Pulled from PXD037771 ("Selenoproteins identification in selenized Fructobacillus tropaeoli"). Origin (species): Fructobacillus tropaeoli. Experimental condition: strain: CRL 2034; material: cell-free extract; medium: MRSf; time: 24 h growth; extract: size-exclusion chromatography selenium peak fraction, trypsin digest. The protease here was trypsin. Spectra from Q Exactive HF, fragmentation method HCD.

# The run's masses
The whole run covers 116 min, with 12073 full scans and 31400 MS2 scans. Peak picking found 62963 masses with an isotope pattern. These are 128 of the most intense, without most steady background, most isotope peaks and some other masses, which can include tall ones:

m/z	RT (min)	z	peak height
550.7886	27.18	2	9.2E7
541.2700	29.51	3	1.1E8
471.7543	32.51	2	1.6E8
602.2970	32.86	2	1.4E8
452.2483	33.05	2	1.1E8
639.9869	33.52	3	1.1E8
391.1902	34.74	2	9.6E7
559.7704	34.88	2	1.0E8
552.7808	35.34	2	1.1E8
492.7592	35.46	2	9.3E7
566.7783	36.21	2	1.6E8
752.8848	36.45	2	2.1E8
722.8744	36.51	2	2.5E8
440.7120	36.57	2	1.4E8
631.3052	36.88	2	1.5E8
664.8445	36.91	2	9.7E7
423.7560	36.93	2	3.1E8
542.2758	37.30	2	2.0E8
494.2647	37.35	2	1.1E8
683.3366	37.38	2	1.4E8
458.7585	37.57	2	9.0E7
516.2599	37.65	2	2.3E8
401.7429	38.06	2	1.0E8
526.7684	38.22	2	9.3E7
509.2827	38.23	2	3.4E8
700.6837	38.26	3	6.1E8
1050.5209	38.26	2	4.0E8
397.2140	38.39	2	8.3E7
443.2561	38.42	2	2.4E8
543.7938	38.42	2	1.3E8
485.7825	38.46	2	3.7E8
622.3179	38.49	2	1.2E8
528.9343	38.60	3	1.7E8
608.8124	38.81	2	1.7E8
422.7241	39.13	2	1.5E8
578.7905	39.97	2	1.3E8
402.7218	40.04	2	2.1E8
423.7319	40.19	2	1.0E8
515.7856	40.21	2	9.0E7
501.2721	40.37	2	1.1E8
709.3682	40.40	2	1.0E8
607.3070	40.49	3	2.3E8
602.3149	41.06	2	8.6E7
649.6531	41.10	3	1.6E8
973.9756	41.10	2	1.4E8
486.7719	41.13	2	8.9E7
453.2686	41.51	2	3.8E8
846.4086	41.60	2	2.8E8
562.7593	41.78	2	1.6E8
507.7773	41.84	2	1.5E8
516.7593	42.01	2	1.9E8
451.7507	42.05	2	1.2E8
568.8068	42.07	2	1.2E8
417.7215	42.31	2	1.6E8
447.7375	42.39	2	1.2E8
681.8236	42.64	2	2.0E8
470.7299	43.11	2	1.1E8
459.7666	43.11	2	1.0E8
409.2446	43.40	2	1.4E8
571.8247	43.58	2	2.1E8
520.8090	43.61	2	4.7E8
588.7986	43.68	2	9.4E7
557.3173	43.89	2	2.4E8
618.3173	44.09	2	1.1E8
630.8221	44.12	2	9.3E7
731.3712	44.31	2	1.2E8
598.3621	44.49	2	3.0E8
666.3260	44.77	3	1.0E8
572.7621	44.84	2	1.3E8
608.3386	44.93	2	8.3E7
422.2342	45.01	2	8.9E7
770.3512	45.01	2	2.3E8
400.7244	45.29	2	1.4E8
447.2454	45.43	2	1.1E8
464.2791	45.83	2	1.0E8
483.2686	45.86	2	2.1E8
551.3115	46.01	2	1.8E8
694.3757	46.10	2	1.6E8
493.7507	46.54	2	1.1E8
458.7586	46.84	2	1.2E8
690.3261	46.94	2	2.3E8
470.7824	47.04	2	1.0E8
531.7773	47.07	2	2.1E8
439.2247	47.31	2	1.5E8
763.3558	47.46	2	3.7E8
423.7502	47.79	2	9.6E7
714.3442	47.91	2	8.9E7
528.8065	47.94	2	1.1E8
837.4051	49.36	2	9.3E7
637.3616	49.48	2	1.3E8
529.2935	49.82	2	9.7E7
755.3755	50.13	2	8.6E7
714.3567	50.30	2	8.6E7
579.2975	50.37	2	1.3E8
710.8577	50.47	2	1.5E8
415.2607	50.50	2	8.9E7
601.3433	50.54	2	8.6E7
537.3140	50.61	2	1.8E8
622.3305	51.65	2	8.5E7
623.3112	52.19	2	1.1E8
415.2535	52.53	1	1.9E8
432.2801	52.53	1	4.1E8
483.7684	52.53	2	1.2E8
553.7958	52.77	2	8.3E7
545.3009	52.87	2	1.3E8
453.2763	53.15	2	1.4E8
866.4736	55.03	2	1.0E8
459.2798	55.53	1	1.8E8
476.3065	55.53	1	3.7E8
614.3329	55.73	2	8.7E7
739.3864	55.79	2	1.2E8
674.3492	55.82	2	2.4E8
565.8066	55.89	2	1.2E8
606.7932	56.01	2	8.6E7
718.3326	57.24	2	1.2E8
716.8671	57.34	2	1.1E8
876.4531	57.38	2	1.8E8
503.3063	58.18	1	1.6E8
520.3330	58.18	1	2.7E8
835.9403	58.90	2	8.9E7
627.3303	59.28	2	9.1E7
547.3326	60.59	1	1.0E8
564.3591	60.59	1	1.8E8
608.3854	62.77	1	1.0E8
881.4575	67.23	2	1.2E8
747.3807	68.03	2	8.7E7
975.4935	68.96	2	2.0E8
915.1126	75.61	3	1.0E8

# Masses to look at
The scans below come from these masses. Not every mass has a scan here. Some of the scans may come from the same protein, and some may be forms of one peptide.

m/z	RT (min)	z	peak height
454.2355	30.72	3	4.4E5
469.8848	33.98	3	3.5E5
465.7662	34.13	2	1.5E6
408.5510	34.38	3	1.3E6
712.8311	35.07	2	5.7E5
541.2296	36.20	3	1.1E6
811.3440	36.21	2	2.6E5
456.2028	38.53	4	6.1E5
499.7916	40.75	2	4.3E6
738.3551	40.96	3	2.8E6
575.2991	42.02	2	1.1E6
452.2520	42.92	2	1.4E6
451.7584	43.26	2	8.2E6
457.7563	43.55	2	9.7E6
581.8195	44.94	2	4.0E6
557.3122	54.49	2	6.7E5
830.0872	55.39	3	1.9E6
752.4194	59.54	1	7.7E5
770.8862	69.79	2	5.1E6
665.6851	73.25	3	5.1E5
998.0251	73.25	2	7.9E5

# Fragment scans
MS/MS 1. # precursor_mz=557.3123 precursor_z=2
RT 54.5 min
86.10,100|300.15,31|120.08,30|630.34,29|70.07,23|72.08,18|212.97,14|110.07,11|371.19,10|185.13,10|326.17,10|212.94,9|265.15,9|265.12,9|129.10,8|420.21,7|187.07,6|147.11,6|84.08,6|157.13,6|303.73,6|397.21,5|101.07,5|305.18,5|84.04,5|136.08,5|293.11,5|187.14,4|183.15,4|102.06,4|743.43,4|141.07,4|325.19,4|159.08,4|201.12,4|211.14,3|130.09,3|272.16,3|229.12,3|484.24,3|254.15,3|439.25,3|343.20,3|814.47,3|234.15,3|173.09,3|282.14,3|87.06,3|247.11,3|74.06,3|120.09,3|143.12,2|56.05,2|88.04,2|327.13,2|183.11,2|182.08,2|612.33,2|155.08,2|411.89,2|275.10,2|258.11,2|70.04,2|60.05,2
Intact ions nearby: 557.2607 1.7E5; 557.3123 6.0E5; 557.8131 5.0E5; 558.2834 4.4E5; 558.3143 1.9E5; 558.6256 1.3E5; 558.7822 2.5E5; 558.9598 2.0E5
ID: ADLALPLDASK
Est. probability: 99%
Close rivals: none in contention
Source protein: Adenine deaminase (ade, A0ABN9YSL0)
Fragment annotation: 60.05 [imm S], 70.07 [imm P], 84.08 [imm K-NH3], 86.10 [imm L/I], 88.04 [imm D], 129.10 [y1-H2O], 130.09 [y1-NH3], 147.11 [y1], 157.13 [internal LA-CO], 159.08 [a2], 183.15 [internal LP-CO], 185.13 [internal LA], 187.07 [b2], 201.12 [internal DL-CO], 211.14 [internal LP], 229.12 [internal DL], 234.15 [y2], 272.16 [a3], 282.14 [b3-H2O], 300.15 [b3], 305.18 [y3], 326.17 [internal PLD], 343.20 [a4], 371.19 [b4], 397.21 [internal PLDA], 420.21 [y4], 439.25 [internal LPLD], 484.24 [internal PLDAS], 612.33 [y6-H2O], 630.34 [y6], 743.43 [y7], 814.47 [y8]

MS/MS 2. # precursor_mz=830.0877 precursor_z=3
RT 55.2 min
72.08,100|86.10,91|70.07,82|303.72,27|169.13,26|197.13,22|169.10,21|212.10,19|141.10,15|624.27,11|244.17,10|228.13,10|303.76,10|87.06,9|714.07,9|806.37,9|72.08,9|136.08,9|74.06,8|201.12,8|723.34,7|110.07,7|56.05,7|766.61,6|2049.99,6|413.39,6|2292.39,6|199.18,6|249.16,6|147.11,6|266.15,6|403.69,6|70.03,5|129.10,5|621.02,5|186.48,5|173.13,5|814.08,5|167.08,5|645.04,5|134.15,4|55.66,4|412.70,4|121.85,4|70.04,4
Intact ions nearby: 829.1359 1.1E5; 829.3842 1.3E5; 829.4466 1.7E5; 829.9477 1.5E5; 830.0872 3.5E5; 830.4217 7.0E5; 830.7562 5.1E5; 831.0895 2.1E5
ID: DAHTAGAVTVLNPAPVPDQENFPK
Est. probability: 60%
Close rivals: none in contention
Source protein: Ribokinase (rbsK, A0A3F3H2J9), if the peptide is right
Fragment annotation: 70.07 [imm P], 72.08 [imm V], 74.06 [y1^2+], 86.10 [imm L/I], 87.06 [imm N], 110.07 [imm H], 129.10 [y1-H2O], 141.10 [internal PA-CO], 147.11 [y1], 169.10 [internal PA], 169.13 [internal PV-CO], 173.13 [internal VT-CO], 197.13 [internal PV], 201.12 [internal VT], 212.10 [internal NP], 228.13 [internal LN], 244.17 [y2], 266.15 [internal PAP], 403.69 [b9-H2O^2+], 412.70 [b9^2+], 624.27 [b7], 723.34 [b8], 806.37 [b9-H2O]

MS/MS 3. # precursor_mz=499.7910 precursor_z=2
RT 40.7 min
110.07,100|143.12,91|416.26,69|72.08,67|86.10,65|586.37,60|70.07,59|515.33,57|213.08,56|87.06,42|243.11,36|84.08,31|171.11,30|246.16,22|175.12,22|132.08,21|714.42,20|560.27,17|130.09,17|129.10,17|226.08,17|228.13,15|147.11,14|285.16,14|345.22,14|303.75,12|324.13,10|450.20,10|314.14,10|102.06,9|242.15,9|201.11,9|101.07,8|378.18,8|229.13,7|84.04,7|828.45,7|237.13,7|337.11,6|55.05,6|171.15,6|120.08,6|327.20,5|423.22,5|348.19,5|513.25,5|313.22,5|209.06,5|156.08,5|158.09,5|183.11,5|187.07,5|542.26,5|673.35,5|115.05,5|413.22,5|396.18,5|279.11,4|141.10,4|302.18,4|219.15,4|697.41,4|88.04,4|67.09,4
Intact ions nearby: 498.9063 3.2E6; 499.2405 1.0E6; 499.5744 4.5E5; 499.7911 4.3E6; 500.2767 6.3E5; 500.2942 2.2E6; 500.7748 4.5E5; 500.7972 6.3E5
ID: GLNQAVAVAR
Est. probability: 99%
Close rivals: none in contention
Source protein: Ribokinase (rbsK, A0A3F3H2J9)
Fragment annotation: 72.08 [imm V], 84.04 [imm Q-NH3], 86.10 [imm L/I], 87.06 [imm N], 101.07 [imm Q], 143.12 [a2], 158.09 [y1-NH3], 171.11 [b2], 175.12 [y1], 228.13 [internal LN], 229.13 [y2-NH3], 242.15 [internal AVA], 243.11 [internal NQ], 246.16 [y2], 285.16 [b3], 314.14 [internal NQA], 345.22 [y3], 413.22 [b4], 416.26 [y4], 515.33 [y5], 586.37 [y6], 714.42 [y7]

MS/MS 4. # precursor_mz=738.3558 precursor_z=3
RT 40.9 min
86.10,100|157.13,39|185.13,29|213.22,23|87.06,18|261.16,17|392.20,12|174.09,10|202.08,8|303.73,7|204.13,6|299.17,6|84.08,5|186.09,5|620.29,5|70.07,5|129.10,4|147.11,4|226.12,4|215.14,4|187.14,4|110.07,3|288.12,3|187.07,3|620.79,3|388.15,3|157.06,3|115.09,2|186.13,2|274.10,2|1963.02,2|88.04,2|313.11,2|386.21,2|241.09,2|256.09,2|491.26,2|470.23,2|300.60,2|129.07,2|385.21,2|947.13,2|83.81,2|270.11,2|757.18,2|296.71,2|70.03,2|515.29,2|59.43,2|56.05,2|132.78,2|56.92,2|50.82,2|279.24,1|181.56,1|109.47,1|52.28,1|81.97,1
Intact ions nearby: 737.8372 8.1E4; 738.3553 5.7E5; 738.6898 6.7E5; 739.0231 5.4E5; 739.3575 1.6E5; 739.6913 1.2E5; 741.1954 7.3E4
ID: LANSGETLSTPQHQEEVMGGK
Est. probability: 90%
Close rivals: none in contention
Source protein: Ribokinase (rbsK, A0A3F3H2J9)
Fragment annotation: 70.07 [imm P], 84.08 [imm K-NH3], 86.10 [imm L/I], 87.06 [imm N], 110.07 [imm H], 129.10 [y1-H2O], 147.11 [y1], 157.13 [a2], 174.09 [internal NS-CO], 185.13 [b2], 186.09 [internal AN], 187.07 [internal GE], 187.14 [internal TL-CO], 202.08 [internal NS], 204.13 [y2], 215.14 [internal TL], 226.12 [internal PQ], 256.09 [internal SGE-H2O], 261.16 [y3], 270.11 [internal GET-H2O], 274.10 [internal SGE], 288.12 [internal GET], 299.17 [b3], 386.21 [b4], 388.15 [internal NSGE], 392.20 [y4], 491.26 [y5], 620.29 [y11^2+]

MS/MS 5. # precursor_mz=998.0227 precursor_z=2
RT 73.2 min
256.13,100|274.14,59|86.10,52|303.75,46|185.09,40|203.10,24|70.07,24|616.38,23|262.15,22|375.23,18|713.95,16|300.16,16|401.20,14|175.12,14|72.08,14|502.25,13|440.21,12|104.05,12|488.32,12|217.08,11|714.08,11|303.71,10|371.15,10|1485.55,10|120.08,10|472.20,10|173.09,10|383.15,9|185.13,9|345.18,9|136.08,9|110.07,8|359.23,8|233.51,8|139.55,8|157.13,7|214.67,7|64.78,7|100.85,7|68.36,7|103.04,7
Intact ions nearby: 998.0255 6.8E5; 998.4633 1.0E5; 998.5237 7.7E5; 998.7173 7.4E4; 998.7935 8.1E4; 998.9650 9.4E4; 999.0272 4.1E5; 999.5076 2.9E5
ID: TTAIDTTAAGDTFIGALLSR
Est. probability: 90%
Close rivals: none in contention
Source protein: Ribokinase (rbsK, A0A3F3H2J9)
Fragment annotation: 86.10 [imm L/I], 120.08 [imm F], 157.13 [internal AI-CO], 173.09 [internal TA], 175.12 [y1], 185.09 [b2-H2O], 185.13 [internal AI], 203.10 [b2], 217.08 [internal DT], 256.13 [b3-H2O], 262.15 [y2], 274.14 [b3], 300.16 [internal AID], 345.18 [internal TTAA], 375.23 [y3], 401.20 [internal TAID], 488.32 [y4], 502.25 [b5], 616.38 [y6]

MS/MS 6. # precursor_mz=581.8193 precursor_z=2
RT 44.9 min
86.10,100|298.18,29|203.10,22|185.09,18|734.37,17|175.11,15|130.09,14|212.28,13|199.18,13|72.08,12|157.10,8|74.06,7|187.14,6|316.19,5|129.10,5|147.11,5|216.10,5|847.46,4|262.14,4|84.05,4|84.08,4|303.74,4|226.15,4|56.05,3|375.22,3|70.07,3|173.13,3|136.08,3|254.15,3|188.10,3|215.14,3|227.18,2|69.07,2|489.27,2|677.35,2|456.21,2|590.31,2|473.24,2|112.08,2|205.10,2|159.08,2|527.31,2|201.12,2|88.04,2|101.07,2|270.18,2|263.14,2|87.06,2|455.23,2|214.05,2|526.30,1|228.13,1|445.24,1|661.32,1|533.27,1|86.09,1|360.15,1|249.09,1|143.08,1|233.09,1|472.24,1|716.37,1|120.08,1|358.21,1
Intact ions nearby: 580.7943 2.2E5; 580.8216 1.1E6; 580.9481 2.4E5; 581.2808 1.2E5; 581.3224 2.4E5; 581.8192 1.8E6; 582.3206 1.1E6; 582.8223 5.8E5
ID: TTIIGSTNLDK
Est. probability: 99%
Close rivals: none in contention
Source protein: Ribokinase (rbsK, A0A3F3H2J9)
Fragment annotation: 74.06 [a1], 84.08 [imm K-NH3], 86.10 [imm L/I], 87.06 [imm N], 88.04 [imm D], 129.10 [y1-H2O], 130.09 [y1-NH3], 147.11 [y1], 175.11 [a2], 185.09 [b2-H2O], 187.14 [internal TI-CO], 188.10 [internal TN-CO], 199.18 [internal II-CO], 203.10 [b2], 215.14 [internal TI], 216.10 [internal TN], 227.18 [internal II], 228.13 [internal NL], 262.14 [y2], 298.18 [b3-H2O], 316.19 [b3], 360.15 [internal GSTN], 375.22 [y3], 472.24 [y4-NH3], 489.27 [y4], 590.31 [y5], 677.35 [y6], 734.37 [y7], 847.46 [y8]

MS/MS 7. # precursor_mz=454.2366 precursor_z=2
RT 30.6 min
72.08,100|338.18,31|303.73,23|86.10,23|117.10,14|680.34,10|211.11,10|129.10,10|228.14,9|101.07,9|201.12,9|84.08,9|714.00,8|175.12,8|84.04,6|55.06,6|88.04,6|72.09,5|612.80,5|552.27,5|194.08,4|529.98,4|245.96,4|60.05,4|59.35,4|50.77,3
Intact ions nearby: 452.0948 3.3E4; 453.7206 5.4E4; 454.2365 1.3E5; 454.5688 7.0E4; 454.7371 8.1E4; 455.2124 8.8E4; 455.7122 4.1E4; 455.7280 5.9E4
ID: VQQVDYR
Est. probability: 80%
Close rivals: none in contention
Source protein: Adenine deaminase (ade, A0ABN9YSL0), if the peptide is right
Fragment annotation: 72.08 [imm V], 84.04 [imm Q-NH3], 88.04 [imm D], 101.07 [imm Q], 175.12 [y1], 211.11 [b2-NH3], 228.14 [b2], 338.18 [y2], 680.34 [y5]

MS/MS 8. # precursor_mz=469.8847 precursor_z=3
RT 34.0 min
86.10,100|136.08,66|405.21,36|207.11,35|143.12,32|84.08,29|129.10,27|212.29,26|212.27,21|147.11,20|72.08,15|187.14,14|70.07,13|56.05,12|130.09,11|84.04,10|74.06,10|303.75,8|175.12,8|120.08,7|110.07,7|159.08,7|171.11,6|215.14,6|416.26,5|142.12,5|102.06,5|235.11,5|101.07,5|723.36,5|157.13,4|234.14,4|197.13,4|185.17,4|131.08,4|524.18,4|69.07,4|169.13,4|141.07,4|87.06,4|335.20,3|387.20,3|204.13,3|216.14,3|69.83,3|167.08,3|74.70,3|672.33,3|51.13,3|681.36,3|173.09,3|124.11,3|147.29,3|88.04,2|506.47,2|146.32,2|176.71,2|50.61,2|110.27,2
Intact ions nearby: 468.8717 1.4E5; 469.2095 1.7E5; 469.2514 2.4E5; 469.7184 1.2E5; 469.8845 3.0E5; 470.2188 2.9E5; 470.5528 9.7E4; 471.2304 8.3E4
ID: AYGIDTDHEATSK
Est. probability: 99%
Close rivals: none in contention
Source protein: Adenine deaminase (ade, A0ABN9YSL0)
Fragment annotation: 74.06 [y1^2+], 84.04 [imm E-H2O], 84.08 [imm K-NH3], 86.10 [imm L/I], 88.04 [imm D], 102.06 [imm E], 110.07 [imm H], 129.10 [y1-H2O], 130.09 [y1-NH3], 136.08 [imm Y], 143.12 [internal GI-CO], 147.11 [y1], 171.11 [internal GI], 173.09 [internal AT], 207.11 [a2], 234.14 [y2], 235.11 [b2], 335.20 [y3], 387.20 [b4-H2O], 405.21 [b4], 672.33 [y6]

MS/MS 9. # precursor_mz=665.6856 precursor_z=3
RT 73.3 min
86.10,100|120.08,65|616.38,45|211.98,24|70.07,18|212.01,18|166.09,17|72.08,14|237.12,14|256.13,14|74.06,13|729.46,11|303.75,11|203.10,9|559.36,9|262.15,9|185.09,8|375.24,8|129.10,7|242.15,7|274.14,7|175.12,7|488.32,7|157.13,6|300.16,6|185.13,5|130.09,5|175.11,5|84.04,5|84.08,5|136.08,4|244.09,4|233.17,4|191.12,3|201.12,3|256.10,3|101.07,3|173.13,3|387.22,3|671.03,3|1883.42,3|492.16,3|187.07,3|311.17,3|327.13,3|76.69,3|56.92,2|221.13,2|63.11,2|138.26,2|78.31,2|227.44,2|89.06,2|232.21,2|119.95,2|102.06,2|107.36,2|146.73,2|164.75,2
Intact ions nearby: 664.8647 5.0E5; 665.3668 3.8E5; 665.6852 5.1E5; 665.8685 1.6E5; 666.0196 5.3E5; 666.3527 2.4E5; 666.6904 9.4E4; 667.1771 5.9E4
Same neutral mass as scan 5, at another charge and at about the same time. The peaks in common include that scan's b2, b3, y1, y2, y3, y4 and y6.
ID: TTAIDTTAAGDTFIGALLSR
Est. probability: 99%
Close rivals: none in contention
Source protein: Ribokinase (rbsK, A0A3F3H2J9)
Fragment annotation: 74.06 [a1], 86.10 [imm L/I], 120.08 [imm F], 157.13 [internal AI-CO], 173.13 [internal LS-CO], 175.11 [a2], 175.12 [y1], 185.09 [b2-H2O], 185.13 [internal AI], 201.12 [internal LS], 203.10 [b2], 242.15 [internal IGA], 244.09 [internal AGD], 256.13 [b3-H2O], 262.15 [y2], 274.14 [b3], 300.16 [internal AID], 375.24 [y3], 387.22 [b4], 488.32 [y4], 559.36 [y5], 616.38 [y6], 729.46 [y7]

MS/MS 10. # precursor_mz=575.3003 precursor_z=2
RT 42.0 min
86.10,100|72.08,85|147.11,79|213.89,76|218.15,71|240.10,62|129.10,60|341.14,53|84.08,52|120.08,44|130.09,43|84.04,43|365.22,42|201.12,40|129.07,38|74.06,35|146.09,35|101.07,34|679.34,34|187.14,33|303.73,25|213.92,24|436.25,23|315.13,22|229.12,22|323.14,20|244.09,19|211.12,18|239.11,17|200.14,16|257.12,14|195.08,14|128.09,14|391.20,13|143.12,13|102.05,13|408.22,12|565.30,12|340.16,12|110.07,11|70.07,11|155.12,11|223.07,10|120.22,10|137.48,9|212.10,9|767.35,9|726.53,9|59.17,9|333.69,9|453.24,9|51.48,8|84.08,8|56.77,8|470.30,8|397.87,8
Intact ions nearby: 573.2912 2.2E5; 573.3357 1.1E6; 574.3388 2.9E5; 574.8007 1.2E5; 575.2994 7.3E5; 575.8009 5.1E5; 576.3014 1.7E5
ID: QQTLNEAFAK
Est. probability: 99%
Close rivals: none in contention
Source protein: a variant or close relative of Adenine deaminase (ade, A0ABN9YSL0)
Fragment annotation: 74.06 [imm T], 84.04 [imm E-H2O], 84.08 [imm K-NH3], 86.10 [imm L/I], 101.07 [a1], 102.05 [imm E], 120.08 [imm F], 129.10 [y1-H2O], 130.09 [y1-NH3], 147.11 [y1], 200.14 [y2-H2O], 201.12 [y2-NH3], 218.15 [y2], 239.11 [b2-H2O], 240.10 [b2-NH3], 244.09 [internal NE], 257.12 [b2], 315.13 [internal NEA], 340.16 [b3-H2O], 341.14 [b3-NH3], 365.22 [y3], 436.25 [y4], 453.24 [b4-H2O], 565.30 [y5], 679.34 [y6]

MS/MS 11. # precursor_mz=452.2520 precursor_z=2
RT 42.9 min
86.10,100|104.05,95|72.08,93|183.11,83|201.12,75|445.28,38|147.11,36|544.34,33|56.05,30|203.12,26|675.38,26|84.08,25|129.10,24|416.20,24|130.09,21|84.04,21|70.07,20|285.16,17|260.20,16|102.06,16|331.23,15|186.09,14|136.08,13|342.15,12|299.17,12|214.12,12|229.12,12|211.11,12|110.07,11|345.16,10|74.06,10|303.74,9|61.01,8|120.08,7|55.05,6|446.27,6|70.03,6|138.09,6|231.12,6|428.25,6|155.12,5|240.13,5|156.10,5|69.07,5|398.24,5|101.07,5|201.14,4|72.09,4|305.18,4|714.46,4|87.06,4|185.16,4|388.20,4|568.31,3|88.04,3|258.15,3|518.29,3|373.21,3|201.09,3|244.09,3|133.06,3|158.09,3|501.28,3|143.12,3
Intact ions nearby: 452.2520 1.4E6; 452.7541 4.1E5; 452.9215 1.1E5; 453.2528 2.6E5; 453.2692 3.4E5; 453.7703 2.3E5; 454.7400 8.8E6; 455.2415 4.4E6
ID: EVMVNAIK
Est. probability: 99%
Close rivals: none in contention
Source protein: Ribokinase (rbsK, A0A3F3H2J9)
Fragment annotation: 72.08 [imm V], 84.04 [imm E-H2O], 84.08 [imm K-NH3], 86.10 [imm L/I], 87.06 [imm N], 102.06 [a1], 104.05 [imm M], 129.10 [y1-H2O], 130.09 [y1-NH3], 147.11 [y1], 158.09 [internal NA-CO], 186.09 [internal NA], 201.12 [a2], 203.12 [internal VM-CO], 211.11 [b2-H2O], 214.12 [internal VN], 229.12 [b2], 231.12 [internal VM], 260.20 [y2], 285.16 [internal VNA], 299.17 [internal NAI], 331.23 [y3], 342.15 [b3-H2O], 345.16 [internal MVN], 398.24 [internal VNAI], 416.20 [internal MVNA], 428.25 [y4-NH3], 445.28 [y4], 544.34 [y5], 675.38 [y6]

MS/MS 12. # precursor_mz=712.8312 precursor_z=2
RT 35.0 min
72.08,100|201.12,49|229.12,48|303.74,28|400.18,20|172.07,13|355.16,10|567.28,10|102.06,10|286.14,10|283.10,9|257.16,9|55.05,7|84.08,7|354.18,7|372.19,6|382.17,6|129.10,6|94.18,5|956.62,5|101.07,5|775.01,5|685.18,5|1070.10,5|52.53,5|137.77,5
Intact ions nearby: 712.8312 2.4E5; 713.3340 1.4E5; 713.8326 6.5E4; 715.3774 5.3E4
ID: VEGNVETEYEQK
Est. probability: 90%
Close rivals: none in contention
Source protein: tRNA (guanine-N(7)-)-methyltransferase (trmB, A0A3F3H1V1)
Fragment annotation: 72.08 [imm V], 84.08 [imm K-NH3], 101.07 [imm Q], 102.06 [imm E], 129.10 [y1-H2O], 172.07 [internal GN], 201.12 [a2], 229.12 [b2], 257.16 [y2-H2O], 286.14 [b3], 372.19 [a4], 382.17 [b4-H2O], 400.18 [b4], 567.28 [y4]

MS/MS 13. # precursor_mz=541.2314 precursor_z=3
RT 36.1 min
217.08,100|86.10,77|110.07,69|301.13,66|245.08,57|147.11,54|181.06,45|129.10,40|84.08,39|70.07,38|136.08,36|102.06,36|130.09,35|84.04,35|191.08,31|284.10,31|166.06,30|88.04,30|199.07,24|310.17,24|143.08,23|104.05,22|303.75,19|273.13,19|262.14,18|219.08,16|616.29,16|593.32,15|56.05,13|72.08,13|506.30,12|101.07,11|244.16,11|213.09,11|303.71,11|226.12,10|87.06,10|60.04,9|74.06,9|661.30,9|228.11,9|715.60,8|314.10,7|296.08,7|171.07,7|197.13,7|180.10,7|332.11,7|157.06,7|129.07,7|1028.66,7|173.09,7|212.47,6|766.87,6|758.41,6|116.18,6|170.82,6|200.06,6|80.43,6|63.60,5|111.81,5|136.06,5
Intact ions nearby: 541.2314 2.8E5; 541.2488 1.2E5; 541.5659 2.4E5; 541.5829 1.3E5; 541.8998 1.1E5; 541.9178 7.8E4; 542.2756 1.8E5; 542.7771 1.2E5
ID: DESMENDAHSPVYK
Est. probability: 90%
Close rivals: none in contention
Source protein: Probable membrane transporter protein (R53137_KAKDMLNK_00283, A0ABM9MP84)
Fragment annotation: 60.04 [imm S], 70.07 [imm P], 72.08 [imm V], 74.06 [y1^2+], 84.04 [imm E-H2O], 84.08 [imm K-NH3], 87.06 [imm N], 88.04 [a1], 102.06 [imm E], 104.05 [imm M], 110.07 [imm H], 129.10 [y1-H2O], 130.09 [y1-NH3], 136.08 [imm Y], 147.11 [y1], 191.08 [internal SM-CO], 197.13 [internal PV], 217.08 [a2], 219.08 [internal SM], 245.08 [b2], 310.17 [y2], 314.10 [b3-H2O], 332.11 [b3], 506.30 [y4], 593.32 [y5]

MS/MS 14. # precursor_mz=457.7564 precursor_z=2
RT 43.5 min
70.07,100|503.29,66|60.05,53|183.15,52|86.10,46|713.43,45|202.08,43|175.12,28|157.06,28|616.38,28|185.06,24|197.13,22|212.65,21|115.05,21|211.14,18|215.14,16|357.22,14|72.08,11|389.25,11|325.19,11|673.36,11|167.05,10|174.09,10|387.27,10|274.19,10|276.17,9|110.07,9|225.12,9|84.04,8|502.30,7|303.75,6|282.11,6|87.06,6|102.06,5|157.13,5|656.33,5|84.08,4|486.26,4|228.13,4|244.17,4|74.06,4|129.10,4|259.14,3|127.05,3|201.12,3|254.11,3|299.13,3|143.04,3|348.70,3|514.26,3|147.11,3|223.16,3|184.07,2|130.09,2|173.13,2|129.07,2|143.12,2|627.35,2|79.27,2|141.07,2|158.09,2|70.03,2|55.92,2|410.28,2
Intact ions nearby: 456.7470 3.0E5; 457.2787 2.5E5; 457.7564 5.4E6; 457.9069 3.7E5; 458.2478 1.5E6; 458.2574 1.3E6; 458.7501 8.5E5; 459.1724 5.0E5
ID: SNPLNLTR
Est. probability: 99%
Close rivals: none in contention
Source protein: Probable membrane transporter protein (R53137_KAKDMLNK_00283, A0ABM9MP84)
Fragment annotation: 60.05 [a1], 70.07 [imm P], 74.06 [imm T], 86.10 [imm L/I], 87.06 [imm N], 158.09 [y1-NH3], 174.09 [a2], 175.12 [y1], 183.15 [internal PL-CO], 184.07 [b2-H2O], 185.06 [b2-NH3], 197.13 [internal LT-H2O], 202.08 [b2], 211.14 [internal PL], 215.14 [internal LT], 228.13 [internal LN], 259.14 [y2-NH3], 276.17 [y2], 282.11 [b3-NH3], 299.13 [b3], 325.19 [internal NPL], 348.70 [y6-NH3^2+], 357.22 [y6^2+], 389.25 [y3], 486.26 [y4-NH3], 503.29 [y4], 616.38 [y5], 713.43 [y6]

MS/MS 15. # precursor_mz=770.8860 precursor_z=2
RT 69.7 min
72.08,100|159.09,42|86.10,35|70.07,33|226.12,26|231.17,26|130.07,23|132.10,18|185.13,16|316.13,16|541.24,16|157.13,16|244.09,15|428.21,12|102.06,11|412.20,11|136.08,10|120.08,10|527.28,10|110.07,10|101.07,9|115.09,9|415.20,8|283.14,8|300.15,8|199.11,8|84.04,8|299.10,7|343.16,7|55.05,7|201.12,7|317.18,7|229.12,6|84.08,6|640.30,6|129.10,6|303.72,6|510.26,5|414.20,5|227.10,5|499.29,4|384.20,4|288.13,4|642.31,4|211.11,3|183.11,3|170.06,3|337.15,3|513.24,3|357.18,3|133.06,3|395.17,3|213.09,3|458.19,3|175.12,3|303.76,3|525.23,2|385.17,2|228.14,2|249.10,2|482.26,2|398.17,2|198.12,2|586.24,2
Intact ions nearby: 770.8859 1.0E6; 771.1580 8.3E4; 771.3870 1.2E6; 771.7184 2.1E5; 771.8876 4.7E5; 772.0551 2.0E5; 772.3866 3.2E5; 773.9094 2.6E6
ID: ALDQVDQPQWEVL
Est. probability: 99%
Close rivals: none in contention
Source protein: Citrate lyase acyl carrier protein (citD, A0ABM9MMV5)
Fragment annotation: 70.07 [imm P], 72.08 [imm V], 84.04 [imm E-H2O], 86.10 [imm L/I], 101.07 [imm Q], 102.06 [imm E], 132.10 [y1], 157.13 [a2], 159.09 [imm W], 185.13 [b2], 198.12 [internal QP-CO], 201.12 [internal LD-CO], 226.12 [internal QP], 228.14 [internal QV], 229.12 [internal LD], 231.17 [y2], 244.09 [internal DQ], 288.13 [internal WE-CO], 300.15 [b3], 316.13 [internal WE], 343.16 [internal DQV], 357.18 [internal LDQ], 412.20 [internal PQW], 415.20 [internal WEV], 428.21 [b4], 458.19 [internal DQVD], 499.29 [a5], 510.26 [b5-NH3], 527.28 [b5], 541.24 [internal PQWE], 640.30 [internal PQWEV], 642.31 [b6]

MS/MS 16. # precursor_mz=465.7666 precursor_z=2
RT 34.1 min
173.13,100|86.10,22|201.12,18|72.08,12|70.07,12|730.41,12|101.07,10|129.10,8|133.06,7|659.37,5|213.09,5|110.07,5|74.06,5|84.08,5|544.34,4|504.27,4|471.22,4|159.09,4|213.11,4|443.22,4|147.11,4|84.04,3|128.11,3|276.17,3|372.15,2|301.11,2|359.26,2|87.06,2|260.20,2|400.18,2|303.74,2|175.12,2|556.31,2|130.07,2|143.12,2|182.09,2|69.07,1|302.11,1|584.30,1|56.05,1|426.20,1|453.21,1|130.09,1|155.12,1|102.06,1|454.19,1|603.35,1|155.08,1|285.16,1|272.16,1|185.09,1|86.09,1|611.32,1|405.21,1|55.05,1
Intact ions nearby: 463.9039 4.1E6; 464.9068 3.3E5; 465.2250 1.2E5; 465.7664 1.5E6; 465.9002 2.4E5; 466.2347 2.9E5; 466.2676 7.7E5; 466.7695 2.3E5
ID: TAVDVAQVK
Est. probability: 75%
Close rivals: TVADVAQVK - 15%
Source protein: 3-dehydroquinate synthase (aroB, A0ABM9MN37), if the peptide is right
Fragment annotation, taking the likeliest candidate: 72.08 [imm V], 74.06 [a1], 84.04 [imm Q-NH3], 84.08 [imm K-NH3], 101.07 [imm Q], 129.10 [y1-H2O], 130.09 [y1-NH3], 147.11 [y1], 155.08 [b2-H2O], 272.16 [b3], 544.34 [y5], 659.37 [y6]

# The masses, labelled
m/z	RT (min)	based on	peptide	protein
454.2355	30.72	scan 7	VQQVDYR (uncertain)	ade, if the peptide is right
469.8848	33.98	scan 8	AYGIDTDHEATSK	ade
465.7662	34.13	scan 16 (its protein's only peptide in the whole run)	TAVDVAQVK (uncertain)	aroB, if the peptide is right (rests on one peptide)
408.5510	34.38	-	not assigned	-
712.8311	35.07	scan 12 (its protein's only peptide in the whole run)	VEGNVETEYEQK	trmB (rests on one peptide)
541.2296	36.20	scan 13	DESMENDAHSPVYK	Probable membrane transporter protein (A0ABM9MP84)
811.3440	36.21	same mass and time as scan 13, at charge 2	DESMENDAHSPVYK	Probable membrane transporter protein (A0ABM9MP84)
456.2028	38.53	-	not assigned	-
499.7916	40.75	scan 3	GLNQAVAVAR	rbsK
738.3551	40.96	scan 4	LANSGETLSTPQHQEEVMGGK	rbsK
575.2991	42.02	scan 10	QQTLNEAFAK	a variant or close relative of ade
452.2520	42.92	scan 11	EVMVNAIK	rbsK
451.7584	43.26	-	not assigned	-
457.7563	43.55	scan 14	SNPLNLTR	Probable membrane transporter protein (A0ABM9MP84)
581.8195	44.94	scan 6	TTIIGSTNLDK	rbsK
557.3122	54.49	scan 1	ADLALPLDASK	ade
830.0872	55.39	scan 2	DAHTAGAVTVLNPAPVPDQENFPK (uncertain)	rbsK, if the peptide is right
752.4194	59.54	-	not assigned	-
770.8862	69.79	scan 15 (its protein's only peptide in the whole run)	ALDQVDQPQWEVL	citD (rests on one peptide)
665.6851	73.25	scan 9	TTAIDTTAAGDTFIGALLSR	rbsK
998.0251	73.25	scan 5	TTAIDTTAAGDTFIGALLSR	rbsK

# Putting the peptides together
- Scans 1, 8 and 10: 3 peptides of Adenine deaminase (ade, A0ABN9YSL0) or of its close relatives. Scan 7 may belong here too.
- Scans 3, 4, 5, 6, 9 and 11: 5 peptides of Ribokinase (rbsK, A0A3F3H2J9). These scans cover residues 5-15, 22-52 and 238-265 of its 311 residues. Scan 2 may belong here too.
- Scans 13 and 14: 2 peptides of Probable membrane transporter protein (R53137_KAKDMLNK_00283, A0ABM9MP84). These scans cover residues 128-149 of its 266 residues.